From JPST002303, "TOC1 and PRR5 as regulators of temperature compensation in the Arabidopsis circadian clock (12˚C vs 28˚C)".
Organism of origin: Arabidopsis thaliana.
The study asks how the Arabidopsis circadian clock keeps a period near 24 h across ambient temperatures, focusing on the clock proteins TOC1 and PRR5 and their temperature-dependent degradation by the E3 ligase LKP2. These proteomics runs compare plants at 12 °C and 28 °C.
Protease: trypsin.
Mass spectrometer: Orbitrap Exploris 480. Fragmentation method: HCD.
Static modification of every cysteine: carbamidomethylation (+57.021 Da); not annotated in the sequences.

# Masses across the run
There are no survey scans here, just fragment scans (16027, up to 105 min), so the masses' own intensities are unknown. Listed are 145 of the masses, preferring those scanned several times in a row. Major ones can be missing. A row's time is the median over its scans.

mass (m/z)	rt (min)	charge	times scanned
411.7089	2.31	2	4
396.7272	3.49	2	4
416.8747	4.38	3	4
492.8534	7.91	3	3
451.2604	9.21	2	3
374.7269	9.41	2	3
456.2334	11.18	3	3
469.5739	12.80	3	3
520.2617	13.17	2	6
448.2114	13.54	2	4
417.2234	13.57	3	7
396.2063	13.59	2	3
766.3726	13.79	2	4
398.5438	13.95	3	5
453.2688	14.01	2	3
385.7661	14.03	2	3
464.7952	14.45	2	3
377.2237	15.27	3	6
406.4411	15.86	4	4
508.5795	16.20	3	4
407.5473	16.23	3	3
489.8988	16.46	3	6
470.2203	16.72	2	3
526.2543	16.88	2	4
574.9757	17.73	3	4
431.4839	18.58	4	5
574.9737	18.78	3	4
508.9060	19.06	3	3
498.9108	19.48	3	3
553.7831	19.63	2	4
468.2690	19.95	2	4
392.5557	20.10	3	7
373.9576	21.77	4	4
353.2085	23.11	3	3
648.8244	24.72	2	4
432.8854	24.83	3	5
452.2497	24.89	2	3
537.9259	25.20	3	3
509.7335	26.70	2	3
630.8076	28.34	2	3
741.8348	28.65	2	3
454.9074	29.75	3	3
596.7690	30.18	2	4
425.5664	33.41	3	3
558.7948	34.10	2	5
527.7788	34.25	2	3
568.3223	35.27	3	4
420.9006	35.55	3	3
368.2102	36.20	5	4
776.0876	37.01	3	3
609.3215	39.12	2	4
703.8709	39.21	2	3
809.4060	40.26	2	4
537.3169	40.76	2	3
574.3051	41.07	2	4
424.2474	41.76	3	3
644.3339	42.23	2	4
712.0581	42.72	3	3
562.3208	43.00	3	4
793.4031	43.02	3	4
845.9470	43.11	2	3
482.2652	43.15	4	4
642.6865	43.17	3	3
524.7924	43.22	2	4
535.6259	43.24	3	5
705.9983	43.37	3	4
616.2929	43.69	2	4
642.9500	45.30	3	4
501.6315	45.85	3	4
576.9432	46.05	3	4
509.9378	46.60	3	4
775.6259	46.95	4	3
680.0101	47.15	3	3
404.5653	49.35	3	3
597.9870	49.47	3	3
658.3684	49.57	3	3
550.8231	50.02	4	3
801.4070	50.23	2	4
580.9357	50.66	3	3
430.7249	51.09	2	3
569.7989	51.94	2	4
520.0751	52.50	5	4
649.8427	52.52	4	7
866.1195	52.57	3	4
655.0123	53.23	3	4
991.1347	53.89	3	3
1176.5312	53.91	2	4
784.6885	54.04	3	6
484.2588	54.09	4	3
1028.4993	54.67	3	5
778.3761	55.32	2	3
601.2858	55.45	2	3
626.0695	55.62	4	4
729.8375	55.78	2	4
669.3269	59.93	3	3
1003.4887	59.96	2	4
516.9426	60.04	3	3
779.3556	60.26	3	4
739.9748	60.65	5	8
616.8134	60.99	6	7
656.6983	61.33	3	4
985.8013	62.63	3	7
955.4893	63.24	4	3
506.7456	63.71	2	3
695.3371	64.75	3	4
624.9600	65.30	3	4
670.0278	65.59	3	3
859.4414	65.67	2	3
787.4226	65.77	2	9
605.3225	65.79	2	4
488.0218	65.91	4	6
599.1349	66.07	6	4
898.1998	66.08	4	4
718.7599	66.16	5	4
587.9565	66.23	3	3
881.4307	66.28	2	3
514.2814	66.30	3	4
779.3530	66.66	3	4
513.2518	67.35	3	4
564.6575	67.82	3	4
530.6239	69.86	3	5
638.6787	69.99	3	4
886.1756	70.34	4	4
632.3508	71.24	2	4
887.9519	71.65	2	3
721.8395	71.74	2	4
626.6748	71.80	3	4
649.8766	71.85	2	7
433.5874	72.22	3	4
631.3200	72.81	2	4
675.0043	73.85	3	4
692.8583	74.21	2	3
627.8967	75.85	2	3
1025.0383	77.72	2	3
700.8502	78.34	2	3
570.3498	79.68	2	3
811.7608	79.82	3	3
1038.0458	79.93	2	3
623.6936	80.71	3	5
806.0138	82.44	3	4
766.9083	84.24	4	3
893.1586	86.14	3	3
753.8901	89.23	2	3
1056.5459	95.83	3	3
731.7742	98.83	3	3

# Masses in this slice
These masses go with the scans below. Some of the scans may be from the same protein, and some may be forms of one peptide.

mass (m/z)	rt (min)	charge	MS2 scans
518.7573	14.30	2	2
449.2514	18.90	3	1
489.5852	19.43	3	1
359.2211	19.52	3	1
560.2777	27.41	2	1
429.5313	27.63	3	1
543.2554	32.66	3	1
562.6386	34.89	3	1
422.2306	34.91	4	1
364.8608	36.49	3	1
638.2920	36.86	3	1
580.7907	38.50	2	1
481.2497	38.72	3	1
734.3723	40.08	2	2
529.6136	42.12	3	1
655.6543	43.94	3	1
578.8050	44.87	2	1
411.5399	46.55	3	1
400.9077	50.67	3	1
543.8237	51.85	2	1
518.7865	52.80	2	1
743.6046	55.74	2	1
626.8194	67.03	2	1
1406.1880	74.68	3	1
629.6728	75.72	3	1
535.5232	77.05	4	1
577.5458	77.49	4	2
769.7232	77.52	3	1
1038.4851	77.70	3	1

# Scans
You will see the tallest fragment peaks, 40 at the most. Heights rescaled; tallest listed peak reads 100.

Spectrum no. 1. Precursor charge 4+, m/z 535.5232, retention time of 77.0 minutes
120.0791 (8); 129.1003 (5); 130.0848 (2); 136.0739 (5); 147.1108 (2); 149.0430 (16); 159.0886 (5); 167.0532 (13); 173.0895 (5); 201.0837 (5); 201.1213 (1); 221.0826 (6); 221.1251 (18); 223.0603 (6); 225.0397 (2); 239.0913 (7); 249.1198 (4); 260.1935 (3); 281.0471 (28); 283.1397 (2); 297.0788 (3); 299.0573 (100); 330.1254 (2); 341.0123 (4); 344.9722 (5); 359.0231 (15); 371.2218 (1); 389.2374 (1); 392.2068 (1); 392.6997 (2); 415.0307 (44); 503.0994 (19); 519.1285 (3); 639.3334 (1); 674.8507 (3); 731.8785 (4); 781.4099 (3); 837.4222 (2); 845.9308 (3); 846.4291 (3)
Best hit: TFAEEVNAAFRDAAEKELK
Confidence: probable
Fragment ions:
120.0791 (8) = immonium F; 129.1003 (5) = y1-H2O; 130.0848 (2) = y1-NH3; 136.0739 (5) = ?; 147.1108 (2) = y1; 149.0430 (16) = ?; 159.0886 (5) = ?; 167.0532 (13) = ?; 173.0895 (5) = ?; 201.0837 (5) = ?; 201.1213 (1) = ?; 221.0826 (6) = ?; 221.1251 (18) = a2; 223.0603 (6) = ?; 225.0397 (2) = ?; 239.0913 (7) = ?; 249.1198 (4) = b2; 260.1935 (3) = y2; 281.0471 (28) = ?; 283.1397 (2) = ?; 297.0788 (3) = ?; 299.0573 (100) = ?; 330.1254 (2) = ?; 341.0123 (4) = ?; 344.9722 (5) = ?; 359.0231 (15) = ?; 371.2218 (1) = y3-H2O; 389.2374 (1) = y3; 392.2068 (1) = ?; 392.6997 (2) = ?; 415.0307 (44) = ?; 503.0994 (19) = ?; 519.1285 (3) = ?; 639.3334 (1) = y11 2+; 674.8507 (3) = y12 2+; 731.8785 (4) = y13 2+; 781.4099 (3) = y14 2+; 837.4222 (2) = y15-NH3 2+; 845.9308 (3) = y15 2+; 846.4291 (3) = y15 2+ isotope

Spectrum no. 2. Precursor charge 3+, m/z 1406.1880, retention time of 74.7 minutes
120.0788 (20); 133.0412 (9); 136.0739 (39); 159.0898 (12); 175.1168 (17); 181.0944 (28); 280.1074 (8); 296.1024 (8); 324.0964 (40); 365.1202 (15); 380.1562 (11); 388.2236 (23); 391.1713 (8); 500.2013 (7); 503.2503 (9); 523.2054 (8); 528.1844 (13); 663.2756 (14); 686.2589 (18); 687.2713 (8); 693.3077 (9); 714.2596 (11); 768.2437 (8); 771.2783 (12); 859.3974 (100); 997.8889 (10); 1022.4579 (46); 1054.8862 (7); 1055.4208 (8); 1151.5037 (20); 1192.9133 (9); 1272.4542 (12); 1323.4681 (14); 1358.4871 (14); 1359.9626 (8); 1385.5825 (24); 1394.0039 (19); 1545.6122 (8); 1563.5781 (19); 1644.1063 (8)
Best hit: YCFGWGCCPLEAATCCDDNSSCCPHEYPVCDVNR
Confidence: probable
Fragment ions:
120.0788 (20) = immonium F; 133.0412 (9) = immonium C(cam); 136.0739 (39) = immonium Y; 159.0898 (12) = immonium W; 175.1168 (17) = y1; 181.0944 (28) = ?; 280.1074 (8) = ?; 296.1024 (8) = a2; 324.0964 (40) = b2; 365.1202 (15) = internal CFG; 380.1562 (11) = ?; 388.2236 (23) = y3; 391.1713 (8) = internal FGW; 500.2013 (7) = ?; 503.2503 (9) = y4; 523.2054 (8) = ?; 528.1844 (13) = b4; 663.2756 (14) = y5; 686.2589 (18) = ?; 687.2713 (8) = ?; 693.3077 (9) = y11 2+; 714.2596 (11) = b5; 768.2437 (8) = ?; 771.2783 (12) = b6; 859.3974 (100) = y7; 997.8889 (10) = ?; 1022.4579 (46) = y8; 1054.8862 (7) = ?; 1055.4208 (8) = ?; 1151.5037 (20) = y9; 1192.9133 (9) = ?; 1272.4542 (12) = y20 2+; 1323.4681 (14) = ?; 1358.4871 (14) = y22 2+; 1359.9626 (8) = ?; 1385.5825 (24) = ?; 1394.0039 (19) = y23 2+; 1545.6122 (8) = ?; 1563.5781 (19) = y26 2+; 1644.1063 (8) = ?

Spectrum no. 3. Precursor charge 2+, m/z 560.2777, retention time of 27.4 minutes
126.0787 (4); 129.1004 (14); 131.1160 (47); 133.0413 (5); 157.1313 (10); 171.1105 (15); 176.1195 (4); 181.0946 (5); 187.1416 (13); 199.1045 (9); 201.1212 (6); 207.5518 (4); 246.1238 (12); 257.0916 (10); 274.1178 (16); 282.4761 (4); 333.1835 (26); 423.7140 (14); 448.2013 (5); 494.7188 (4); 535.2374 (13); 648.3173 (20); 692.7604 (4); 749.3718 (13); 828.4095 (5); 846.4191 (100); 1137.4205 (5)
Best hit: LCPTLSDGTR
Confidence: probable
Fragment ions:
126.0787 (4) = ?; 129.1004 (14) = ?; 131.1160 (47) = ?; 133.0413 (5) = immonium C(cam); 157.1313 (10) = ?; 171.1105 (15) = internal PT-CO; 176.1195 (4) = ?; 181.0946 (5) = internal PT-H2O; 187.1416 (13) = ?; 199.1045 (9) = internal PT; 201.1212 (6) = internal LS; 207.5518 (4) = ?; 246.1238 (12) = a2; 257.0916 (10) = ?; 274.1178 (16) = b2; 282.4761 (4) = ?; 333.1835 (26) = y3; 423.7140 (14) = y8 2+; 448.2013 (5) = ?; 494.7188 (4) = y9-H2O 2+; 535.2374 (13) = y5; 648.3173 (20) = y6; 692.7604 (4) = ?; 749.3718 (13) = y7; 828.4095 (5) = y8-H2O; 846.4191 (100) = y8; 1137.4205 (5) = ?

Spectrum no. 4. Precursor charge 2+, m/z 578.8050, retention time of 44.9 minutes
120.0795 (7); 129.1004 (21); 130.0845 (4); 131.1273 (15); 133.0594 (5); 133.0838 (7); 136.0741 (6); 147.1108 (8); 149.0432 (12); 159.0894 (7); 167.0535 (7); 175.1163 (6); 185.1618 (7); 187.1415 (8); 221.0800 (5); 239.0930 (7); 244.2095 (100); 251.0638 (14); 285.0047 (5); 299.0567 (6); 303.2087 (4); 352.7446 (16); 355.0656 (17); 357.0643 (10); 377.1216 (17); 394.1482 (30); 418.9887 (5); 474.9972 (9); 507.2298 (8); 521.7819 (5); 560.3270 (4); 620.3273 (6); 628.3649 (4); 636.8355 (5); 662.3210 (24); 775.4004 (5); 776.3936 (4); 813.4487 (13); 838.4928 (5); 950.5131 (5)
Best hit: unidentified

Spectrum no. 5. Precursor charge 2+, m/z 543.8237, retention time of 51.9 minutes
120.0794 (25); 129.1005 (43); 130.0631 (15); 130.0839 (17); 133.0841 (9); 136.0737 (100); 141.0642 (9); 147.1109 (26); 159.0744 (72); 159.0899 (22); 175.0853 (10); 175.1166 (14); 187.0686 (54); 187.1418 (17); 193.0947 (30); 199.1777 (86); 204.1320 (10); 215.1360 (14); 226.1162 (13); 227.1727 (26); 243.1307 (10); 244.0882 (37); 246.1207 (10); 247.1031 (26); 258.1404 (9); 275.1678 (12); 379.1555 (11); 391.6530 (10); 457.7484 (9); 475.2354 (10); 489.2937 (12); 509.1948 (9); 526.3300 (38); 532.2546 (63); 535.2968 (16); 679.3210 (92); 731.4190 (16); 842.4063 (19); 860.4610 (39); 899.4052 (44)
Best hit: LIELETLQK
Confidence: confident
Fragment ions:
120.0794 (25) = ?; 129.1005 (43) = y1-H2O; 130.0631 (15) = ?; 130.0839 (17) = y1-NH3; 133.0841 (9) = ?; 136.0737 (100) = ?; 141.0642 (9) = ?; 147.1109 (26) = y1; 159.0744 (72) = ?; 159.0899 (22) = ?; 175.0853 (10) = ?; 175.1166 (14) = ?; 187.0686 (54) = ?; 187.1418 (17) = ?; 193.0947 (30) = ?; 199.1777 (86) = a2; 204.1320 (10) = ?; 215.1360 (14) = ?; 226.1162 (13) = ?; 227.1727 (26) = b2; 243.1307 (10) = ?; 244.0882 (37) = ?; 246.1207 (10) = ?; 247.1031 (26) = ?; 258.1404 (9) = y2-NH3; 275.1678 (12) = y2; 379.1555 (11) = ?; 391.6530 (10) = ?; 457.7484 (9) = ?; 475.2354 (10) = ?; 489.2937 (12) = y4; 509.1948 (9) = ?; 526.3300 (38) = ?; 532.2546 (63) = ?; 535.2968 (16) = ?; 679.3210 (92) = ?; 731.4190 (16) = y6; 842.4063 (19) = ?; 860.4610 (39) = y7; 899.4052 (44) = ?
Probable second peptide in the scan: DAGYFGWNR (2+), giving 175.1166 y1, 187.0686 b2, 244.0882 b3, 475.2354 y3, 532.2546 y4, 679.3210 y5, 899.4052 y7

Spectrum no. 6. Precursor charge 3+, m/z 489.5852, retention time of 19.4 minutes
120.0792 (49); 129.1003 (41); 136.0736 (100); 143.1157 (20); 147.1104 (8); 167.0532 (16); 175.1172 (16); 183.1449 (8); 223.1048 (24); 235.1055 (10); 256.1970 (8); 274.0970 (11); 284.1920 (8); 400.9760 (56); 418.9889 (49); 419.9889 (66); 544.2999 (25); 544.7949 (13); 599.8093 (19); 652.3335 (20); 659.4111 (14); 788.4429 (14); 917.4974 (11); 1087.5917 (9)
Best hit: YSEGLEEDKKIR
Confidence: probable
Fragment ions:
120.0792 (49) = ?; 129.1003 (41) = ?; 136.0736 (100) = immonium Y; 143.1157 (20) = ?; 147.1104 (8) = ?; 167.0532 (16) = ?; 175.1172 (16) = y1; 183.1449 (8) = ?; 223.1048 (24) = a2; 235.1055 (10) = ?; 256.1970 (8) = ?; 274.0970 (11) = internal SEG; 284.1920 (8) = ?; 400.9760 (56) = ?; 418.9889 (49) = ?; 419.9889 (66) = ?; 544.2999 (25) = y9 2+; 544.7949 (13) = ?; 599.8093 (19) = y10-H2O 2+; 652.3335 (20) = y11 2+; 659.4111 (14) = y5; 788.4429 (14) = y6; 917.4974 (11) = y7; 1087.5917 (9) = y9

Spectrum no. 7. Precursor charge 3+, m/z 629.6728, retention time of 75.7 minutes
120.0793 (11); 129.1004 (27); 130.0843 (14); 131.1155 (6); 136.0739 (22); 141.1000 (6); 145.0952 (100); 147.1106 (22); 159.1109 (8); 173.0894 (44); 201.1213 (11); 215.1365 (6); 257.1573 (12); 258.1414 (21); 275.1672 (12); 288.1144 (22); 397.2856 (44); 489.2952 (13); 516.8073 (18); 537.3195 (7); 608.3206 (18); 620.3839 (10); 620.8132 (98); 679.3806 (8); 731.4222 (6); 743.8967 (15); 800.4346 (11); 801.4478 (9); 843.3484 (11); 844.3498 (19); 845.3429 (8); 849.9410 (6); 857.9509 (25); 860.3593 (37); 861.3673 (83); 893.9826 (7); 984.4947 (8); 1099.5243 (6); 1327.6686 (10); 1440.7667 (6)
Compared with scan 5, this peptide measures about 800.36 Da heavier. Recurring here: that scan's y1, y2, y4 and y6.
Best hit: TADIEDRLIELETLQK
Confidence: confident
Fragment ions:
120.0793 (11) = ?; 129.1004 (27) = y1-H2O; 130.0843 (14) = y1-NH3; 131.1155 (6) = ?; 136.0739 (22) = ?; 141.1000 (6) = ?; 145.0952 (100) = a2; 147.1106 (22) = y1; 159.1109 (8) = ?; 173.0894 (44) = b2; 201.1213 (11) = ?; 215.1365 (6) = ?; 257.1573 (12) = y2-H2O; 258.1414 (21) = y2-NH3; 275.1672 (12) = y2; 288.1144 (22) = b3; 397.2856 (44) = ?; 489.2952 (13) = y4; 516.8073 (18) = ?; 537.3195 (7) = ?; 608.3206 (18) = ?; 620.3839 (10) = ?; 620.8132 (98) = ?; 679.3806 (8) = y11 2+; 731.4222 (6) = y6; 743.8967 (15) = y12 2+; 800.4346 (11) = y13 2+; 801.4478 (9) = ?; 843.3484 (11) = ?; 844.3498 (19) = ?; 845.3429 (8) = ?; 849.9410 (6) = ?; 857.9509 (25) = y14 2+; 860.3593 (37) = ?; 861.3673 (83) = ?; 893.9826 (7) = ?; 984.4947 (8) = ?; 1099.5243 (6) = ?; 1327.6686 (10) = ?; 1440.7667 (6) = ?

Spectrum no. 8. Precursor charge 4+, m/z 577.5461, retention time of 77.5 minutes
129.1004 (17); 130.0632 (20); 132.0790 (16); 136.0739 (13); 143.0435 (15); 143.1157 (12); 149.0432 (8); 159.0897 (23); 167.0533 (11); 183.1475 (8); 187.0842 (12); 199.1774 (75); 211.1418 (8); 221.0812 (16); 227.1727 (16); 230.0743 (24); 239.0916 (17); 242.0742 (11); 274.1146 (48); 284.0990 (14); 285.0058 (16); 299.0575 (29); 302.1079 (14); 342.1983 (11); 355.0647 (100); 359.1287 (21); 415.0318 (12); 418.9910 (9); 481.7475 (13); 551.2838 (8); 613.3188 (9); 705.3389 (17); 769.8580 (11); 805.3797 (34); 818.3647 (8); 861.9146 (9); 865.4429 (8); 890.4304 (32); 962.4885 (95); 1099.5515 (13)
Best hit: LIDWGLAEFYHPGKEYNVR
Confidence: confident
Fragment ions:
129.1004 (17) = ?; 130.0632 (20) = ?; 132.0790 (16) = ?; 136.0739 (13) = immonium Y; 143.0435 (15) = ?; 143.1157 (12) = ?; 149.0432 (8) = ?; 159.0897 (23) = immonium W; 167.0533 (11) = ?; 183.1475 (8) = ?; 187.0842 (12) = ?; 199.1774 (75) = a2; 211.1418 (8) = ?; 221.0812 (16) = ?; 227.1727 (16) = b2; 230.0743 (24) = ?; 239.0916 (17) = ?; 242.0742 (11) = ?; 274.1146 (48) = internal DW-CO; 284.0990 (14) = ?; 285.0058 (16) = ?; 299.0575 (29) = ?; 302.1079 (14) = internal DW; 342.1983 (11) = b3; 355.0647 (100) = ?; 359.1287 (21) = internal DWG; 415.0318 (12) = ?; 418.9910 (9) = ?; 481.7475 (13) = y8 2+; 551.2838 (8) = y4; 613.3188 (9) = ?; 705.3389 (17) = y11 2+; 769.8580 (11) = y12 2+; 805.3797 (34) = y13 2+; 818.3647 (8) = ?; 861.9146 (9) = y14 2+; 865.4429 (8) = y7; 890.4304 (32) = y15 2+; 962.4885 (95) = y8; 1099.5515 (13) = y9

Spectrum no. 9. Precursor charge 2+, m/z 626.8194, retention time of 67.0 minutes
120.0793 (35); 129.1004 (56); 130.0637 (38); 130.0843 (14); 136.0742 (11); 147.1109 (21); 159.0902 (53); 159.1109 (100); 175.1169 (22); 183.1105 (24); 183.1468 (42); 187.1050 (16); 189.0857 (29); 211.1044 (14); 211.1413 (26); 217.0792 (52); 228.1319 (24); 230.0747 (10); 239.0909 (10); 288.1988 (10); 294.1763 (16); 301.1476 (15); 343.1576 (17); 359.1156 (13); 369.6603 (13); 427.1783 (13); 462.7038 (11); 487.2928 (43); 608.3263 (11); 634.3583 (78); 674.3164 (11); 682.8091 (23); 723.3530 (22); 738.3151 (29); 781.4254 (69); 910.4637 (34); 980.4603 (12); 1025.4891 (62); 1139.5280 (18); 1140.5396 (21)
Best hit: LNDEFFAQIR
Confidence: confident
Fragment ions:
120.0793 (35) = immonium F; 129.1004 (56) = ?; 130.0637 (38) = ?; 130.0843 (14) = ?; 136.0742 (11) = ?; 147.1109 (21) = ?; 159.0902 (53) = ?; 159.1109 (100) = ?; 175.1169 (22) = y1; 183.1105 (24) = ?; 183.1468 (42) = ?; 187.1050 (16) = ?; 189.0857 (29) = ?; 211.1044 (14) = b2-NH3; 211.1413 (26) = ?; 217.0792 (52) = ?; 228.1319 (24) = b2; 230.0747 (10) = ?; 239.0909 (10) = ?; 288.1988 (10) = y2; 294.1763 (16) = ?; 301.1476 (15) = ?; 343.1576 (17) = b3; 359.1156 (13) = internal NDE; 369.6603 (13) = ?; 427.1783 (13) = ?; 462.7038 (11) = ?; 487.2928 (43) = y4; 608.3263 (11) = ?; 634.3583 (78) = y5; 674.3164 (11) = ?; 682.8091 (23) = ?; 723.3530 (22) = ?; 738.3151 (29) = ?; 781.4254 (69) = y6; 910.4637 (34) = y7; 980.4603 (12) = ?; 1025.4891 (62) = y8; 1139.5280 (18) = y9; 1140.5396 (21) = y9 isotope

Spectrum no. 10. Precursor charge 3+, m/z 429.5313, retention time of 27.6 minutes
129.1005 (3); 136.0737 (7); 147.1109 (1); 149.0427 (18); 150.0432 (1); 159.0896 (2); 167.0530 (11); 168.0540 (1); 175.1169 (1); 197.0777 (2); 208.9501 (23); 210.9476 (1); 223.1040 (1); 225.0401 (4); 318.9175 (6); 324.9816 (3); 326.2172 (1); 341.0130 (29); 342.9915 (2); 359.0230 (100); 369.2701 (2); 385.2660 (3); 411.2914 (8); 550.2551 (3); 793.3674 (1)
Best hit: YSGWDKPYDR
Confidence: possible
Fragment ions:
129.1005 (3) = ?; 136.0737 (7) = immonium Y; 147.1109 (1) = ?; 149.0427 (18) = ?; 150.0432 (1) = ?; 159.0896 (2) = immonium W; 167.0530 (11) = ?; 168.0540 (1) = ?; 175.1169 (1) = y1; 197.0777 (2) = ?; 208.9501 (23) = ?; 210.9476 (1) = ?; 223.1040 (1) = a2; 225.0401 (4) = ?; 318.9175 (6) = ?; 324.9816 (3) = ?; 326.2172 (1) = ?; 341.0130 (29) = ?; 342.9915 (2) = ?; 359.0230 (100) = ?; 369.2701 (2) = ?; 385.2660 (3) = ?; 411.2914 (8) = ?; 550.2551 (3) = y4; 793.3674 (1) = ?

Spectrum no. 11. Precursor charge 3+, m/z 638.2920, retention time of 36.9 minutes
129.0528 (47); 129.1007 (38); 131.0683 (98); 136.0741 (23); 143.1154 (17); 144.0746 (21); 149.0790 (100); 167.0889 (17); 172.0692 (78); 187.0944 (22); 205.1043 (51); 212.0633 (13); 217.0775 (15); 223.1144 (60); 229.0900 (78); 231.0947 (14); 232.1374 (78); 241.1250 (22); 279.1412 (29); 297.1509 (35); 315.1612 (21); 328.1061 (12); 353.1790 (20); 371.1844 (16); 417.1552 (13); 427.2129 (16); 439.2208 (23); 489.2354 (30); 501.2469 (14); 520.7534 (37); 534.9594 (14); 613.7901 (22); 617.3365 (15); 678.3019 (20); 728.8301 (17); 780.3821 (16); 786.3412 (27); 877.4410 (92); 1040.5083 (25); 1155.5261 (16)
Best hit: NGGIDTEADYPYKAADGR
Confidence: confident
Fragment ions:
129.0528 (47) = ?; 129.1007 (38) = ?; 131.0683 (98) = ?; 136.0741 (23) = immonium Y; 143.1154 (17) = ?; 144.0746 (21) = a2; 149.0790 (100) = ?; 167.0889 (17) = ?; 172.0692 (78) = b2; 187.0944 (22) = ?; 205.1043 (51) = ?; 212.0633 (13) = b3-NH3; 217.0775 (15) = internal DT; 223.1144 (60) = ?; 229.0900 (78) = b3; 231.0947 (14) = internal TE; 232.1374 (78) = y2; 241.1250 (22) = ?; 279.1412 (29) = ?; 297.1509 (35) = ?; 315.1612 (21) = ?; 328.1061 (12) = ?; 353.1790 (20) = ?; 371.1844 (16) = ?; 417.1552 (13) = internal DTEA; 427.2129 (16) = ?; 439.2208 (23) = y8 2+; 489.2354 (30) = y5; 501.2469 (14) = ?; 520.7534 (37) = y9 2+; 534.9594 (14) = ?; 613.7901 (22) = y11 2+; 617.3365 (15) = ?; 678.3019 (20) = y12 2+; 728.8301 (17) = y13 2+; 780.3821 (16) = y7; 786.3412 (27) = y14 2+; 877.4410 (92) = y8; 1040.5083 (25) = y9; 1155.5261 (16) = y10

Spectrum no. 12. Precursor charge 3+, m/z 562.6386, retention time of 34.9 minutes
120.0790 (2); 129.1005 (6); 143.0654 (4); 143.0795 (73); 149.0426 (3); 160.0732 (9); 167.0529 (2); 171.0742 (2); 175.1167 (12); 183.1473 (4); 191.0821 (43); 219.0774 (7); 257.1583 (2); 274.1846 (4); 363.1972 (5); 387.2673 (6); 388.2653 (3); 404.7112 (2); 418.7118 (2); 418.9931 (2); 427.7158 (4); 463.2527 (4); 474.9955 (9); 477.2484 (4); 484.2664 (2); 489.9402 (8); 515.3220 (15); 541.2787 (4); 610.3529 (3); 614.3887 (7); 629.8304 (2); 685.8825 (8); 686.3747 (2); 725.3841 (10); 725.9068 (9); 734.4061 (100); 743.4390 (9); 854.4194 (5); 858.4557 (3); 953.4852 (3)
Best hit: SMPIRKDDEVQIVR
Confidence: confident
Fragment ions:
120.0790 (2) = ?; 129.1005 (6) = ?; 143.0654 (4) = ?; 143.0795 (73) = ?; 149.0426 (3) = ?; 160.0732 (9) = ?; 167.0529 (2) = ?; 171.0742 (2) = ?; 175.1167 (12) = y1; 183.1473 (4) = ?; 191.0821 (43) = a2; 219.0774 (7) = b2; 257.1583 (2) = y2-NH3; 274.1846 (4) = y2; 363.1972 (5) = ?; 387.2673 (6) = y3; 388.2653 (3) = ?; 404.7112 (2) = ?; 418.7118 (2) = ?; 418.9931 (2) = ?; 427.7158 (4) = ?; 463.2527 (4) = ?; 474.9955 (9) = ?; 477.2484 (4) = ?; 484.2664 (2) = ?; 489.9402 (8) = y12 3+; 515.3220 (15) = y4; 541.2787 (4) = ?; 610.3529 (3) = ?; 614.3887 (7) = y5; 629.8304 (2) = ?; 685.8825 (8) = y11 2+; 686.3747 (2) = ?; 725.3841 (10) = internal PIRKDD; 725.9068 (9) = ?; 734.4061 (100) = y12 2+; 743.4390 (9) = y6; 854.4194 (5) = ?; 858.4557 (3) = y7; 953.4852 (3) = ?

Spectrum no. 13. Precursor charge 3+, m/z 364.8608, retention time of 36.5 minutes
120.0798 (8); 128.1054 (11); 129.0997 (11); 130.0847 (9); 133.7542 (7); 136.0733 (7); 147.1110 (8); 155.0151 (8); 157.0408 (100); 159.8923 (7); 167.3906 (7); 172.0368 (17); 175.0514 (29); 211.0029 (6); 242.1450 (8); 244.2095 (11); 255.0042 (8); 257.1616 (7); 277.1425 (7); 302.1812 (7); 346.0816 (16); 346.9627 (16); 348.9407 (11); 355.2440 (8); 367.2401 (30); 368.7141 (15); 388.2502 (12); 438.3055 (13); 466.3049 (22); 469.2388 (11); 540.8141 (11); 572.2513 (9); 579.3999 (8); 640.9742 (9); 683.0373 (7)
Best hit: no reliable match

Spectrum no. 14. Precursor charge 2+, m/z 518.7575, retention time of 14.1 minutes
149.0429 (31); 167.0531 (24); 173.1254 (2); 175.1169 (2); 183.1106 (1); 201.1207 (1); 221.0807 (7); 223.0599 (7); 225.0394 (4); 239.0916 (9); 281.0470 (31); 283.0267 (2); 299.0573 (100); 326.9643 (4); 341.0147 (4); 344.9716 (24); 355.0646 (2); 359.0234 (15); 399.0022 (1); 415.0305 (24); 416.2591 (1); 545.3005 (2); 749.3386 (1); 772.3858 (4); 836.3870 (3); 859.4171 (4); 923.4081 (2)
Best hit: ISSGM[Oxidation]EGIAR
Confidence: probable
Fragment ions:
149.0429 (31) = ?; 167.0531 (24) = ?; 173.1254 (2) = a2; 175.1169 (2) = y1; 183.1106 (1) = b2-H2O; 201.1207 (1) = b2; 221.0807 (7) = ?; 223.0599 (7) = ?; 225.0394 (4) = ?; 239.0916 (9) = ?; 281.0470 (31) = ?; 283.0267 (2) = ?; 299.0573 (100) = ?; 326.9643 (4) = ?; 341.0147 (4) = ?; 344.9716 (24) = ?; 355.0646 (2) = ?; 359.0234 (15) = ?; 399.0022 (1) = ?; 415.0305 (24) = ?; 416.2591 (1) = y4; 545.3005 (2) = y5; 749.3386 (1) = ?; 772.3858 (4) = y8-CH4SO; 836.3870 (3) = y8; 859.4171 (4) = y9-CH4SO; 923.4081 (2) = y9

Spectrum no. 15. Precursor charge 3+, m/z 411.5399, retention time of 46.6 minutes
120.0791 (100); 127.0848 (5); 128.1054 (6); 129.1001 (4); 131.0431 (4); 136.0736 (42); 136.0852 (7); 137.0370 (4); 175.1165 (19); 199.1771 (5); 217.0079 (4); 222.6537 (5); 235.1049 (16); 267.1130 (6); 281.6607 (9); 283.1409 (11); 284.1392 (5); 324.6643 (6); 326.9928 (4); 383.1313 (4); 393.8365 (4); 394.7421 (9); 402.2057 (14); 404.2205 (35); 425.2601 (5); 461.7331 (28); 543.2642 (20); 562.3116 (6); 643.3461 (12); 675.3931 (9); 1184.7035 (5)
Best hit: FYDFSEIRR
Confidence: confident
Fragment ions:
120.0791 (100) = immonium F; 127.0848 (5) = ?; 128.1054 (6) = ?; 129.1001 (4) = ?; 131.0431 (4) = ?; 136.0736 (42) = immonium Y; 136.0852 (7) = ?; 137.0370 (4) = ?; 175.1165 (19) = y1; 199.1771 (5) = ?; 217.0079 (4) = ?; 222.6537 (5) = y3 2+; 235.1049 (16) = internal FS; 267.1130 (6) = ?; 281.6607 (9) = ?; 283.1409 (11) = a2; 284.1392 (5) = ?; 324.6643 (6) = ?; 326.9928 (4) = ?; 383.1313 (4) = ?; 393.8365 (4) = ?; 394.7421 (9) = ?; 402.2057 (14) = ?; 404.2205 (35) = y6 2+; 425.2601 (5) = ?; 461.7331 (28) = y7 2+; 543.2642 (20) = y8 2+; 562.3116 (6) = ?; 643.3461 (12) = y5-NH3; 675.3931 (9) = ?; 1184.7035 (5) = ?

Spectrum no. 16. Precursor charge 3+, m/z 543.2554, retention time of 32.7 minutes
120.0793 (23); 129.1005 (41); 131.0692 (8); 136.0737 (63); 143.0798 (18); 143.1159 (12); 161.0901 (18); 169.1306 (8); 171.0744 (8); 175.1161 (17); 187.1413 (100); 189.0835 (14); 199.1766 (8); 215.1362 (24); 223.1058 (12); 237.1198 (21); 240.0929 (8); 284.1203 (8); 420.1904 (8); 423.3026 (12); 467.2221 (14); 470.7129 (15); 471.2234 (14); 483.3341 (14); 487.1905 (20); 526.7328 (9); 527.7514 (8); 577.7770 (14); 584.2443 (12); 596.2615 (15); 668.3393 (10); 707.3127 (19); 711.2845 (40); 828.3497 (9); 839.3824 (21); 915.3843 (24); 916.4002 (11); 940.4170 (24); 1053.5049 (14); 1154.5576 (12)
Best hit: TLFVDHSCGPPNGAR
Confidence: probable
Fragment ions:
120.0793 (23) = immonium F; 129.1005 (41) = ?; 131.0692 (8) = ?; 136.0737 (63) = ?; 143.0798 (18) = ?; 143.1159 (12) = ?; 161.0901 (18) = ?; 169.1306 (8) = ?; 171.0744 (8) = ?; 175.1161 (17) = y1; 187.1413 (100) = a2; 189.0835 (14) = ?; 199.1766 (8) = ?; 215.1362 (24) = b2; 223.1058 (12) = ?; 237.1198 (21) = ?; 240.0929 (8) = ?; 284.1203 (8) = ?; 420.1904 (8) = ?; 423.3026 (12) = ?; 467.2221 (14) = ?; 470.7129 (15) = ?; 471.2234 (14) = ?; 483.3341 (14) = ?; 487.1905 (20) = ?; 526.7328 (9) = y10 2+; 527.7514 (8) = ?; 577.7770 (14) = ?; 584.2443 (12) = y11 2+; 596.2615 (15) = ?; 668.3393 (10) = y7; 707.3127 (19) = y13 2+; 711.2845 (40) = ?; 828.3497 (9) = ?; 839.3824 (21) = ?; 915.3843 (24) = ?; 916.4002 (11) = ?; 940.4170 (24) = ?; 1053.5049 (14) = ?; 1154.5576 (12) = ?

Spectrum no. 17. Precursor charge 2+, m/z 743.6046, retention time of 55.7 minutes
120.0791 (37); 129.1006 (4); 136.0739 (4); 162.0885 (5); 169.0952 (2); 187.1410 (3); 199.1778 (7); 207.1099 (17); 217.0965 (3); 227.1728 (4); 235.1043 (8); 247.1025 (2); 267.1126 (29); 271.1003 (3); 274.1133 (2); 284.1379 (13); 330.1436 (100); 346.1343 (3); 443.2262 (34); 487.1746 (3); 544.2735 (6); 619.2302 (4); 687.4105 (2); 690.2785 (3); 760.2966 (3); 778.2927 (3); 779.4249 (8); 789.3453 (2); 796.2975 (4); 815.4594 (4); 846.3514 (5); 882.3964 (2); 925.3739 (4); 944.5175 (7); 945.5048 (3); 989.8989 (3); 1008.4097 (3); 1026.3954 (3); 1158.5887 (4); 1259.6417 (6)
Best hit: none found

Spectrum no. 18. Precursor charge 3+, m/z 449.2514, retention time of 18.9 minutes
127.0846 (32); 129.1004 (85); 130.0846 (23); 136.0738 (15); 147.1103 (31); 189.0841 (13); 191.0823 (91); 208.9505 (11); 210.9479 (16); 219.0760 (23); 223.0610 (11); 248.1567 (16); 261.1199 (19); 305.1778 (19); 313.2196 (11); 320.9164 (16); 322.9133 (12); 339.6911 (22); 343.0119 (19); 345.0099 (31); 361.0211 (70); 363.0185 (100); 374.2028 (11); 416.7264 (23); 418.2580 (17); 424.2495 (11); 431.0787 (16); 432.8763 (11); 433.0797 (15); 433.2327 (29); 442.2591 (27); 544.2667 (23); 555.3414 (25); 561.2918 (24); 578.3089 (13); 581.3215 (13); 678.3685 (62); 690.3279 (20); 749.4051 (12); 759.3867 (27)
Best hit: KAIELTEQANTK
Confidence: confident
Fragment ions:
127.0846 (32) = ?; 129.1004 (85) = y1-H2O; 130.0846 (23) = y1-NH3; 136.0738 (15) = ?; 147.1103 (31) = y1; 189.0841 (13) = ?; 191.0823 (91) = ?; 208.9505 (11) = ?; 210.9479 (16) = ?; 219.0760 (23) = ?; 223.0610 (11) = ?; 248.1567 (16) = y2; 261.1199 (19) = ?; 305.1778 (19) = ?; 313.2196 (11) = b3; 320.9164 (16) = ?; 322.9133 (12) = ?; 339.6911 (22) = ?; 343.0119 (19) = ?; 345.0099 (31) = ?; 361.0211 (70) = ?; 363.0185 (100) = ?; 374.2028 (11) = ?; 416.7264 (23) = ?; 418.2580 (17) = ?; 424.2495 (11) = b4-H2O; 431.0787 (16) = ?; 432.8763 (11) = ?; 433.0797 (15) = ?; 433.2327 (29) = y4; 442.2591 (27) = b4; 544.2667 (23) = y5-NH3; 555.3414 (25) = b5; 561.2918 (24) = y5; 578.3089 (13) = ?; 581.3215 (13) = ?; 678.3685 (62) = ?; 690.3279 (20) = y6; 749.4051 (12) = ?; 759.3867 (27) = ?
Probable second peptide in the scan: M[Oxidation]APYISAK (2+), giving 219.0760 b2, 305.1778 y3, 418.2580 y4, 581.3215 y5, 678.3685 y6, 749.4051 y7

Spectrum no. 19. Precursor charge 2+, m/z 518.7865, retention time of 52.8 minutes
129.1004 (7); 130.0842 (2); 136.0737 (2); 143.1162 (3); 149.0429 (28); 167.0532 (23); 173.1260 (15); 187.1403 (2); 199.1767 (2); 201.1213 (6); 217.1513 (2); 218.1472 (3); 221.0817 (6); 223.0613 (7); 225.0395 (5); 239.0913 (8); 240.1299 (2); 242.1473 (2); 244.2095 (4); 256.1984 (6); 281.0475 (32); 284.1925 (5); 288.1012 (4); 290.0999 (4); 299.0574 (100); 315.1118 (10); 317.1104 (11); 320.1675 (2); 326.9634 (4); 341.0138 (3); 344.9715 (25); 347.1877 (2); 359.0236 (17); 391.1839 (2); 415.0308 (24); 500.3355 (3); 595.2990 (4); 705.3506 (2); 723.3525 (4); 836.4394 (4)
Best hit: SLLQTFEAK
Confidence: probable
Fragment ions:
129.1004 (7) = y1-H2O; 130.0842 (2) = y1-NH3; 136.0737 (2) = ?; 143.1162 (3) = ?; 149.0429 (28) = ?; 167.0532 (23) = ?; 173.1260 (15) = a2; 187.1403 (2) = ?; 199.1767 (2) = ?; 201.1213 (6) = b2; 217.1513 (2) = ?; 218.1472 (3) = y2; 221.0817 (6) = ?; 223.0613 (7) = ?; 225.0395 (5) = ?; 239.0913 (8) = ?; 240.1299 (2) = ?; 242.1473 (2) = ?; 244.2095 (4) = ?; 256.1984 (6) = ?; 281.0475 (32) = ?; 284.1925 (5) = ?; 288.1012 (4) = ?; 290.0999 (4) = ?; 299.0574 (100) = ?; 315.1118 (10) = ?; 317.1104 (11) = ?; 320.1675 (2) = ?; 326.9634 (4) = ?; 341.0138 (3) = ?; 344.9715 (25) = ?; 347.1877 (2) = y3; 359.0236 (17) = ?; 391.1839 (2) = ?; 415.0308 (24) = ?; 500.3355 (3) = ?; 595.2990 (4) = y5; 705.3506 (2) = y6-H2O; 723.3525 (4) = y6; 836.4394 (4) = y7

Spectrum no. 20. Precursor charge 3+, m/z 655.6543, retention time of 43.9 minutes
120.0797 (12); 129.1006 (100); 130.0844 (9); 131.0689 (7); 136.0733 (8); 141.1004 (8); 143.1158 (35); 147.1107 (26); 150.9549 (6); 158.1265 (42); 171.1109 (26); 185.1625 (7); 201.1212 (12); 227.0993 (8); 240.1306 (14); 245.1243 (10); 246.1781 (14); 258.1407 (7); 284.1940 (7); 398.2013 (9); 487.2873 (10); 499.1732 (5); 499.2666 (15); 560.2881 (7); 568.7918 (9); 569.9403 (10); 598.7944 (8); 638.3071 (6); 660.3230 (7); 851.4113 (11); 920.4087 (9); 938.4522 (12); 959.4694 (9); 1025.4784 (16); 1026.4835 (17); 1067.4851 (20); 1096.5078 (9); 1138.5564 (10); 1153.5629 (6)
Best hit: KEPFFYGHDNQDQLVK
Confidence: probable
Fragment ions:
120.0797 (12) = immonium F; 129.1006 (100) = y1-H2O; 130.0844 (9) = y1-NH3; 131.0689 (7) = ?; 136.0733 (8) = immonium Y; 141.1004 (8) = ?; 143.1158 (35) = ?; 147.1107 (26) = y1; 150.9549 (6) = ?; 158.1265 (42) = ?; 171.1109 (26) = ?; 185.1625 (7) = ?; 201.1212 (12) = ?; 227.0993 (8) = ?; 240.1306 (14) = b2-H2O; 245.1243 (10) = ?; 246.1781 (14) = y2; 258.1407 (7) = b2; 284.1940 (7) = ?; 398.2013 (9) = ?; 487.2873 (10) = ?; 499.1732 (5) = ?; 499.2666 (15) = ?; 560.2881 (7) = ?; 568.7918 (9) = ?; 569.9403 (10) = ?; 598.7944 (8) = ?; 638.3071 (6) = ?; 660.3230 (7) = ?; 851.4113 (11) = ?; 920.4087 (9) = ?; 938.4522 (12) = ?; 959.4694 (9) = y8; 1025.4784 (16) = ?; 1026.4835 (17) = ?; 1067.4851 (20) = ?; 1096.5078 (9) = ?; 1138.5564 (10) = ?; 1153.5629 (6) = ?
Probable second peptide in the scan: AVLSSSGFQADVK (2+), giving 171.1109 b2, 284.1940 b3, 851.4113 y8, 938.4522 y9, 1025.4784 y10, 1138.5564 y11

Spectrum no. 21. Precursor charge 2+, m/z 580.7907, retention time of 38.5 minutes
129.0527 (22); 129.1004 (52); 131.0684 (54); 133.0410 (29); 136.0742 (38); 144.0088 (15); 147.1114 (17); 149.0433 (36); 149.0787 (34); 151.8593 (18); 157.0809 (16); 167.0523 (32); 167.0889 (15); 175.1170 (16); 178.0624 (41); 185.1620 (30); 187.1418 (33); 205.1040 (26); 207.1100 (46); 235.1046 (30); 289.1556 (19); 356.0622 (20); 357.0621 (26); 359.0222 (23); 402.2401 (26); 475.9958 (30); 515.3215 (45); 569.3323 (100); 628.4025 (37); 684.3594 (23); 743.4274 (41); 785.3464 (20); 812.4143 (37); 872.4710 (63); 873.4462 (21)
Best hit: CQEDILLNR
Confidence: confident
Fragment ions:
129.0527 (22) = ?; 129.1004 (52) = ?; 131.0684 (54) = ?; 133.0410 (29) = a1; 136.0742 (38) = ?; 144.0088 (15) = ?; 147.1114 (17) = ?; 149.0433 (36) = ?; 149.0787 (34) = ?; 151.8593 (18) = ?; 157.0809 (16) = ?; 167.0523 (32) = ?; 167.0889 (15) = ?; 175.1170 (16) = y1; 178.0624 (41) = ?; 185.1620 (30) = ?; 187.1418 (33) = ?; 205.1040 (26) = ?; 207.1100 (46) = ?; 235.1046 (30) = ?; 289.1556 (19) = y2; 356.0622 (20) = ?; 357.0621 (26) = ?; 359.0222 (23) = ?; 402.2401 (26) = y3; 475.9958 (30) = ?; 515.3215 (45) = y4; 569.3323 (100) = ?; 628.4025 (37) = y5; 684.3594 (23) = ?; 743.4274 (41) = y6; 785.3464 (20) = ?; 812.4143 (37) = ?; 872.4710 (63) = y7; 873.4462 (21) = ?

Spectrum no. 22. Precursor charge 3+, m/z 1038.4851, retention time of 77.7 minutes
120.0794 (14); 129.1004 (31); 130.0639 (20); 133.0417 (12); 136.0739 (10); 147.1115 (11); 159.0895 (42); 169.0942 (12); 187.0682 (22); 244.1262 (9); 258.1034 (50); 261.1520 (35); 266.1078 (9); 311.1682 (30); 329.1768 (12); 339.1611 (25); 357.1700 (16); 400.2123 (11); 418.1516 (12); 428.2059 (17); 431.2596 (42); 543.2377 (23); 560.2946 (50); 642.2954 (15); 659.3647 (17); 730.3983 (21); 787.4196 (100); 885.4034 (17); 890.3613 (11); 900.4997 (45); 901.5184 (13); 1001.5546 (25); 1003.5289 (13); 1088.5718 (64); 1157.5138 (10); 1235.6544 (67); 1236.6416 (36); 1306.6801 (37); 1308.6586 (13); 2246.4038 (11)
Best hit: EGAVADVKDQGSCGSCWAFSTIGAVEGINK
Confidence: confident
Fragment ions:
120.0794 (14) = immonium F; 129.1004 (31) = y1-H2O; 130.0639 (20) = ?; 133.0417 (12) = immonium C(cam); 136.0739 (10) = ?; 147.1115 (11) = y1; 159.0895 (42) = immonium W; 169.0942 (12) = ?; 187.0682 (22) = b2; 244.1262 (9) = y2-NH3; 258.1034 (50) = b3; 261.1520 (35) = y2; 266.1078 (9) = ?; 311.1682 (30) = ?; 329.1768 (12) = a4; 339.1611 (25) = b4-H2O; 357.1700 (16) = b4; 400.2123 (11) = a5; 418.1516 (12) = internal CWA; 428.2059 (17) = b5; 431.2596 (42) = y4; 543.2377 (23) = b6; 560.2946 (50) = y5; 642.2954 (15) = b7; 659.3647 (17) = y6; 730.3983 (21) = y7; 787.4196 (100) = y8; 885.4034 (17) = b9; 890.3613 (11) = ?; 900.4997 (45) = y9; 901.5184 (13) = ?; 1001.5546 (25) = y10; 1003.5289 (13) = ?; 1088.5718 (64) = y11; 1157.5138 (10) = b12; 1235.6544 (67) = y12; 1236.6416 (36) = ?; 1306.6801 (37) = y13; 1308.6586 (13) = ?; 2246.4038 (11) = ?

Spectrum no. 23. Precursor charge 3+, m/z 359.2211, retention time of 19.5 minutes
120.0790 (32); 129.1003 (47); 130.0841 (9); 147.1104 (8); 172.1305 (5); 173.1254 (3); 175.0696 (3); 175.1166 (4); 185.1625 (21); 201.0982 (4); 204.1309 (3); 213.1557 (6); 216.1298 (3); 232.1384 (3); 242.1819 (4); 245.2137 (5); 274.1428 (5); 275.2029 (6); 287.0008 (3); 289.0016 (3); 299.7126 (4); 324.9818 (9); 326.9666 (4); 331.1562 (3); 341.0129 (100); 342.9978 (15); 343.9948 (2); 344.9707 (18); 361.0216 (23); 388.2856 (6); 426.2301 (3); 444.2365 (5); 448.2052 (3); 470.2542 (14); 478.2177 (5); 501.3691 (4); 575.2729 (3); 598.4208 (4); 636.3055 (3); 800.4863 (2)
Best hit: FKDSPLLKK
Confidence: confident
Fragment ions:
120.0790 (32) = immonium F; 129.1003 (47) = y1-H2O; 130.0841 (9) = y1-NH3; 147.1104 (8) = y1; 172.1305 (5) = ?; 173.1254 (3) = ?; 175.0696 (3) = ?; 175.1166 (4) = ?; 185.1625 (21) = ?; 201.0982 (4) = ?; 204.1309 (3) = ?; 213.1557 (6) = ?; 216.1298 (3) = ?; 232.1384 (3) = ?; 242.1819 (4) = ?; 245.2137 (5) = ?; 274.1428 (5) = ?; 275.2029 (6) = y2; 287.0008 (3) = ?; 289.0016 (3) = ?; 299.7126 (4) = y5 2+; 324.9818 (9) = ?; 326.9666 (4) = ?; 331.1562 (3) = ?; 341.0129 (100) = ?; 342.9978 (15) = ?; 343.9948 (2) = ?; 344.9707 (18) = ?; 361.0216 (23) = ?; 388.2856 (6) = y3; 426.2301 (3) = ?; 444.2365 (5) = ?; 448.2052 (3) = ?; 470.2542 (14) = ?; 478.2177 (5) = b4; 501.3691 (4) = y4; 575.2729 (3) = b5; 598.4208 (4) = y5; 636.3055 (3) = ?; 800.4863 (2) = ?

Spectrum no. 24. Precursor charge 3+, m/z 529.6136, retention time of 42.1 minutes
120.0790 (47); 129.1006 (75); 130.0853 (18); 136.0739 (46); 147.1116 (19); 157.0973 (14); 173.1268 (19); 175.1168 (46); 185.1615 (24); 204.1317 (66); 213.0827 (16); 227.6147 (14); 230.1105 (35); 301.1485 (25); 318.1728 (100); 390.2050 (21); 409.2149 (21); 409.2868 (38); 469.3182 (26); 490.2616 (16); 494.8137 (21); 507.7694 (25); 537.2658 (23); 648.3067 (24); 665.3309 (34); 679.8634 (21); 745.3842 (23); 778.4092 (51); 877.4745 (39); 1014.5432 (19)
Best hit: TQETLHVLQQAYR
Confidence: confident
Fragment ions:
120.0790 (47) = ?; 129.1006 (75) = ?; 130.0853 (18) = ?; 136.0739 (46) = immonium Y; 147.1116 (19) = ?; 157.0973 (14) = ?; 173.1268 (19) = ?; 175.1168 (46) = y1; 185.1615 (24) = ?; 204.1317 (66) = ?; 213.0827 (16) = b2-NH3; 227.6147 (14) = ?; 230.1105 (35) = b2; 301.1485 (25) = ?; 318.1728 (100) = ?; 390.2050 (21) = ?; 409.2149 (21) = y3; 409.2868 (38) = ?; 469.3182 (26) = ?; 490.2616 (16) = ?; 494.8137 (21) = ?; 507.7694 (25) = y8 2+; 537.2658 (23) = y4; 648.3067 (24) = y5-NH3; 665.3309 (34) = y5; 679.8634 (21) = ?; 745.3842 (23) = ?; 778.4092 (51) = y6; 877.4745 (39) = y7; 1014.5432 (19) = y8

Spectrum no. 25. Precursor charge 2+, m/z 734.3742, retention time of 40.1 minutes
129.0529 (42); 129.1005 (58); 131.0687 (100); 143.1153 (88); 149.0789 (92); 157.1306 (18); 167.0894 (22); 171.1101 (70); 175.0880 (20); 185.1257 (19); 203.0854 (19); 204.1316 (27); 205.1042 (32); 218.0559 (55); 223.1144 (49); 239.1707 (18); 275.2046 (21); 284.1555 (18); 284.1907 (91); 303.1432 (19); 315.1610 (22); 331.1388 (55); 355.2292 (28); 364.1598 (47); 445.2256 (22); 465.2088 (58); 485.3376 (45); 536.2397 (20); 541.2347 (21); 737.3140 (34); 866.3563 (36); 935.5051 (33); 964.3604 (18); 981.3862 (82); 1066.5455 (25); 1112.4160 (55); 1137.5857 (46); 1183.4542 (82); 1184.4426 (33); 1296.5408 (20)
Best hit: CGIAMEASYPIKK
Confidence: confident
Fragment ions:
129.0529 (42) = ?; 129.1005 (58) = y1-H2O; 131.0687 (100) = ?; 143.1153 (88) = ?; 149.0789 (92) = ?; 157.1306 (18) = ?; 167.0894 (22) = ?; 171.1101 (70) = ?; 175.0880 (20) = ?; 185.1257 (19) = ?; 203.0854 (19) = ?; 204.1316 (27) = ?; 205.1042 (32) = ?; 218.0559 (55) = b2; 223.1144 (49) = ?; 239.1707 (18) = ?; 275.2046 (21) = y2; 284.1555 (18) = ?; 284.1907 (91) = ?; 303.1432 (19) = a3; 315.1610 (22) = ?; 331.1388 (55) = b3; 355.2292 (28) = ?; 364.1598 (47) = ?; 445.2256 (22) = ?; 465.2088 (58) = ?; 485.3376 (45) = y4; 536.2397 (20) = ?; 541.2347 (21) = ?; 737.3140 (34) = ?; 866.3563 (36) = ?; 935.5051 (33) = y8; 964.3604 (18) = ?; 981.3862 (82) = ?; 1066.5455 (25) = y9; 1112.4160 (55) = ?; 1137.5857 (46) = y10; 1183.4542 (82) = ?; 1184.4426 (33) = ?; 1296.5408 (20) = ?
Probable second peptide in the scan: GILAMDESNATCGK (2+), giving 171.1101 b2, 204.1316 y2, 284.1907 b3, 355.2292 b4, 364.1598 y3, 465.2088 y4, 536.2397 y5, 737.3140 y7, 866.3563 y8, 981.3862 y9, 1112.4160 y10, 1183.4542 y11, 1296.5408 y12

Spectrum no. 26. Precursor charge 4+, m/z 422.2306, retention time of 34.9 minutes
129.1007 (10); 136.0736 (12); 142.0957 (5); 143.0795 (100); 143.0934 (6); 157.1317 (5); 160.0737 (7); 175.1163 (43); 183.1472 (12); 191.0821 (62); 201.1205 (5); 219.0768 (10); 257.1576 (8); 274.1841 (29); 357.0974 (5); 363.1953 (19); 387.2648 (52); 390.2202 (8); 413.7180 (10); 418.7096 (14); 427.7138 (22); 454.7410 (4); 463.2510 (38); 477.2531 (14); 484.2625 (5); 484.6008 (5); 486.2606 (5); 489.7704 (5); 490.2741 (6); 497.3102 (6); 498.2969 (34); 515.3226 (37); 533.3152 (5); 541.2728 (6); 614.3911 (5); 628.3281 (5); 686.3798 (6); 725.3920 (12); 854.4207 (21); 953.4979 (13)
Same neutral mass as scan 12, at another charge and at about the same time. The peaks in common include scan 12's b2, y1, y2, y3, y4 and y5.
Best hit: SMPIRKDDEVQIVR
Confidence: probable
Fragment ions:
129.1007 (10) = ?; 136.0736 (12) = ?; 142.0957 (5) = ?; 143.0795 (100) = ?; 143.0934 (6) = ?; 157.1317 (5) = ?; 160.0737 (7) = ?; 175.1163 (43) = y1; 183.1472 (12) = ?; 191.0821 (62) = a2; 201.1205 (5) = ?; 219.0768 (10) = b2; 257.1576 (8) = y2-NH3; 274.1841 (29) = y2; 357.0974 (5) = ?; 363.1953 (19) = ?; 387.2648 (52) = y3; 390.2202 (8) = ?; 413.7180 (10) = ?; 418.7096 (14) = ?; 427.7138 (22) = ?; 454.7410 (4) = ?; 463.2510 (38) = ?; 477.2531 (14) = ?; 484.2625 (5) = ?; 484.6008 (5) = ?; 486.2606 (5) = ?; 489.7704 (5) = ?; 490.2741 (6) = ?; 497.3102 (6) = y4-H2O; 498.2969 (34) = y4-NH3; 515.3226 (37) = y4; 533.3152 (5) = ?; 541.2728 (6) = ?; 614.3911 (5) = y5; 628.3281 (5) = ?; 686.3798 (6) = ?; 725.3920 (12) = ?; 854.4207 (21) = ?; 953.4979 (13) = ?

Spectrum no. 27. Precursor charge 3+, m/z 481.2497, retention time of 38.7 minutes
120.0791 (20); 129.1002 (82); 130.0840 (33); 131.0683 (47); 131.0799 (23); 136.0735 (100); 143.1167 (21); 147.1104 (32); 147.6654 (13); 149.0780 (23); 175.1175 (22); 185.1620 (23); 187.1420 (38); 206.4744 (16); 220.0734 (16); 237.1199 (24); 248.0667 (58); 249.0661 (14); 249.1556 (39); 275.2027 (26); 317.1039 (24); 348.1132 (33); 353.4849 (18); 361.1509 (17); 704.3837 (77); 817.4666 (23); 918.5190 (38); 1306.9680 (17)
Best hit: SCLYTISNDIKK
Confidence: confident
Fragment ions:
120.0791 (20) = ?; 129.1002 (82) = y1-H2O; 130.0840 (33) = y1-NH3; 131.0683 (47) = ?; 131.0799 (23) = ?; 136.0735 (100) = immonium Y; 143.1167 (21) = ?; 147.1104 (32) = y1; 147.6654 (13) = ?; 149.0780 (23) = ?; 175.1175 (22) = ?; 185.1620 (23) = ?; 187.1420 (38) = ?; 206.4744 (16) = ?; 220.0734 (16) = a2; 237.1199 (24) = ?; 248.0667 (58) = b2; 249.0661 (14) = ?; 249.1556 (39) = ?; 275.2027 (26) = y2; 317.1039 (24) = internal SND; 348.1132 (33) = ?; 353.4849 (18) = ?; 361.1509 (17) = b3; 704.3837 (77) = y6; 817.4666 (23) = y7; 918.5190 (38) = y8; 1306.9680 (17) = ?

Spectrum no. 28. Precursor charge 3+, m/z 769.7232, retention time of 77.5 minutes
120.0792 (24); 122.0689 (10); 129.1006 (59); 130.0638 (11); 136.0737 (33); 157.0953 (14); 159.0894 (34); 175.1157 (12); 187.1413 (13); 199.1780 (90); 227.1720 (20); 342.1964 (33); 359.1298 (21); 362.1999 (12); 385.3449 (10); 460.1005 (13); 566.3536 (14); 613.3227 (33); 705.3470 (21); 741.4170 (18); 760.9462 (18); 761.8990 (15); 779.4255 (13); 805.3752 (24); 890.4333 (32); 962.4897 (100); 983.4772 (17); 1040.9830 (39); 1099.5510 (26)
Same neutral mass as scan 8, at another charge and at about the same time. Recurring here: that scan's b2, b3, y8, y9, y11 2+, y13 2+ and y15 2+.
Best hit: LIDWGLAEFYHPGKEYNVR
Confidence: probable
Fragment ions:
120.0792 (24) = immonium F; 122.0689 (10) = ?; 129.1006 (59) = ?; 130.0638 (11) = ?; 136.0737 (33) = immonium Y; 157.0953 (14) = ?; 159.0894 (34) = immonium W; 175.1157 (12) = y1; 187.1413 (13) = ?; 199.1780 (90) = a2; 227.1720 (20) = b2; 342.1964 (33) = b3; 359.1298 (21) = internal DWG; 362.1999 (12) = ?; 385.3449 (10) = ?; 460.1005 (13) = ?; 566.3536 (14) = ?; 613.3227 (33) = ?; 705.3470 (21) = y11 2+; 741.4170 (18) = ?; 760.9462 (18) = ?; 761.8990 (15) = ?; 779.4255 (13) = ?; 805.3752 (24) = y13 2+; 890.4333 (32) = y15 2+; 962.4897 (100) = y8; 983.4772 (17) = y16 2+; 1040.9830 (39) = y17 2+; 1099.5510 (26) = y9

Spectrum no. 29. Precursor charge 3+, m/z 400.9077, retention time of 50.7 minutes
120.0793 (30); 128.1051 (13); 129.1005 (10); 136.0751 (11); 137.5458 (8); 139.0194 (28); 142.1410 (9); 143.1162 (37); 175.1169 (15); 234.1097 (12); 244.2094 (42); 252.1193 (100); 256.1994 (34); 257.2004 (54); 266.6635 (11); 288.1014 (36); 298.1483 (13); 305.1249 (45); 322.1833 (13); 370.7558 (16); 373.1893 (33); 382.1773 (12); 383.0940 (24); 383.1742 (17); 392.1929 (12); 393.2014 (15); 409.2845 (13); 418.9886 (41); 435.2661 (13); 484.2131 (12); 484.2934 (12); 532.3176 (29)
Best hit: KLIEANPLFR
Confidence: probable
Fragment ions:
120.0793 (30) = immonium F; 128.1051 (13) = ?; 129.1005 (10) = ?; 136.0751 (11) = ?; 137.5458 (8) = ?; 139.0194 (28) = ?; 142.1410 (9) = ?; 143.1162 (37) = ?; 175.1169 (15) = y1; 234.1097 (12) = ?; 244.2094 (42) = ?; 252.1193 (100) = ?; 256.1994 (34) = ?; 257.2004 (54) = ?; 266.6635 (11) = y4 2+; 288.1014 (36) = ?; 298.1483 (13) = ?; 305.1249 (45) = ?; 322.1833 (13) = y2; 370.7558 (16) = ?; 373.1893 (33) = ?; 382.1773 (12) = ?; 383.0940 (24) = ?; 383.1742 (17) = ?; 392.1929 (12) = ?; 393.2014 (15) = ?; 409.2845 (13) = ?; 418.9886 (41) = ?; 435.2661 (13) = y3; 484.2131 (12) = ?; 484.2934 (12) = ?; 532.3176 (29) = y4

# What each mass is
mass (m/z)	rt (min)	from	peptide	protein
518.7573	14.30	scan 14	ISSGM[Oxidation]EGIAR	rps3
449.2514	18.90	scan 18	KAIELTEQANTK	rps3
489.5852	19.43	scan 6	YSEGLEEDKKIR	rps3
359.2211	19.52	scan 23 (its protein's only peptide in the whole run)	FKDSPLLKK	Uncharacterized protein (A0A654ET57) (rests on one peptide)
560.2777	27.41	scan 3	LCPTLSDGTR	TSB1
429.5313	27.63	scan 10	YSGWDKPYDR (uncertain)	At3g62330 (Q9LZQ7), if the peptide is right
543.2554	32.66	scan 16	TLFVDHSCGPPNGAR	TPL
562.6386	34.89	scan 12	SMPIRKDDEVQIVR	RPL26A
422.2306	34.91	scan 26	SMPIRKDDEVQIVR	RPL26A
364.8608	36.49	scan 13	no label	-
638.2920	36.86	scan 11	NGGIDTEADYPYKAADGR	RD21B
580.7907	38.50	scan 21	CQEDILLNR	DRP3A
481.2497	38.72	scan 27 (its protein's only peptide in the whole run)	SCLYTISNDIKK	rpl20 (rests on one peptide)
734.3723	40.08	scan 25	CGIAMEASYPIKK	RD21B
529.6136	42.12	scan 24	TQETLHVLQQAYR	DRP3A
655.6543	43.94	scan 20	KEPFFYGHDNQDQLVK	CKA2 (or a close relative)
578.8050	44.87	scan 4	no label	-
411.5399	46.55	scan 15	FYDFSEIRR	DRP3A
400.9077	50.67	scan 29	KLIEANPLFR	TPL (or a close relative)
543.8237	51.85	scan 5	LIELETLQK	Dimethylallyl, adenosine tRNA methylthiotransferase (Q8VY70)
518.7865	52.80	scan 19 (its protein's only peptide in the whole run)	SLLQTFEAK	Expressed protein (O80858) (rests on one peptide)
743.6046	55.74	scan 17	no label	-
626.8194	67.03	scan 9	LNDEFFAQIR	Dimethylallyl, adenosine tRNA methylthiotransferase (Q8VY70)
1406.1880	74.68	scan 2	YCFGWGCCPLEAATCCDDNSSCCPHEYPVCDVNR	RD21B
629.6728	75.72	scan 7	TADIEDRLIELETLQK	Dimethylallyl, adenosine tRNA methylthiotransferase (Q8VY70)
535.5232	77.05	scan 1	TFAEEVNAAFRDAAEKELK	GAPA2
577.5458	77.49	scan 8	LIDWGLAEFYHPGKEYNVR	CKA2 (or a close relative)
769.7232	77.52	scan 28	LIDWGLAEFYHPGKEYNVR	CKA2 (or a close relative)
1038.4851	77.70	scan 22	EGAVADVKDQGSCGSCWAFSTIGAVEGINK	RD21B

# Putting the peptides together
- Scans 2, 11, 22 and 25: 4 peptides of Probable cysteine protease RD21B (RD21B, Q9FMH8). These scans cover residues 147-176, 216-233, 343-355 and 397-430 of its 463 residues.
- Scans 5, 7 and 9: 3 peptides of Dimethylallyl, adenosine tRNA methylthiotransferase (At1g62780, Q8VY70). These scans cover residues 115-124 and 137-152 of its 237 residues.
- Scans 6, 14 and 18: 3 peptides of Small ribosomal subunit protein uS3c (rps3, P56798). These scans cover residues 29-40, 53-62 and 147-158 of its 218 residues.
- Scans 8, 20 and 28: 2 peptides of Casein kinase II subunit alpha-2 (CKA2, Q08466). These scans cover residues 238-256 and 294-309 of its 403 residues. Each could also come from a close relative.
- Scans 15, 21 and 24: 3 peptides of Dynamin-related protein 3A (DRP3A, Q8S944). These scans cover residues 127-135, 274-282 and 739-751 of its 808 residues.
- Scans 16 and 29: 2 peptides of Protein TOPLESS (TPL, Q94AI7). These scans cover residues 149-158 and 197-211 of its 1131 residues. 1 of the peptides could also come from a close relative.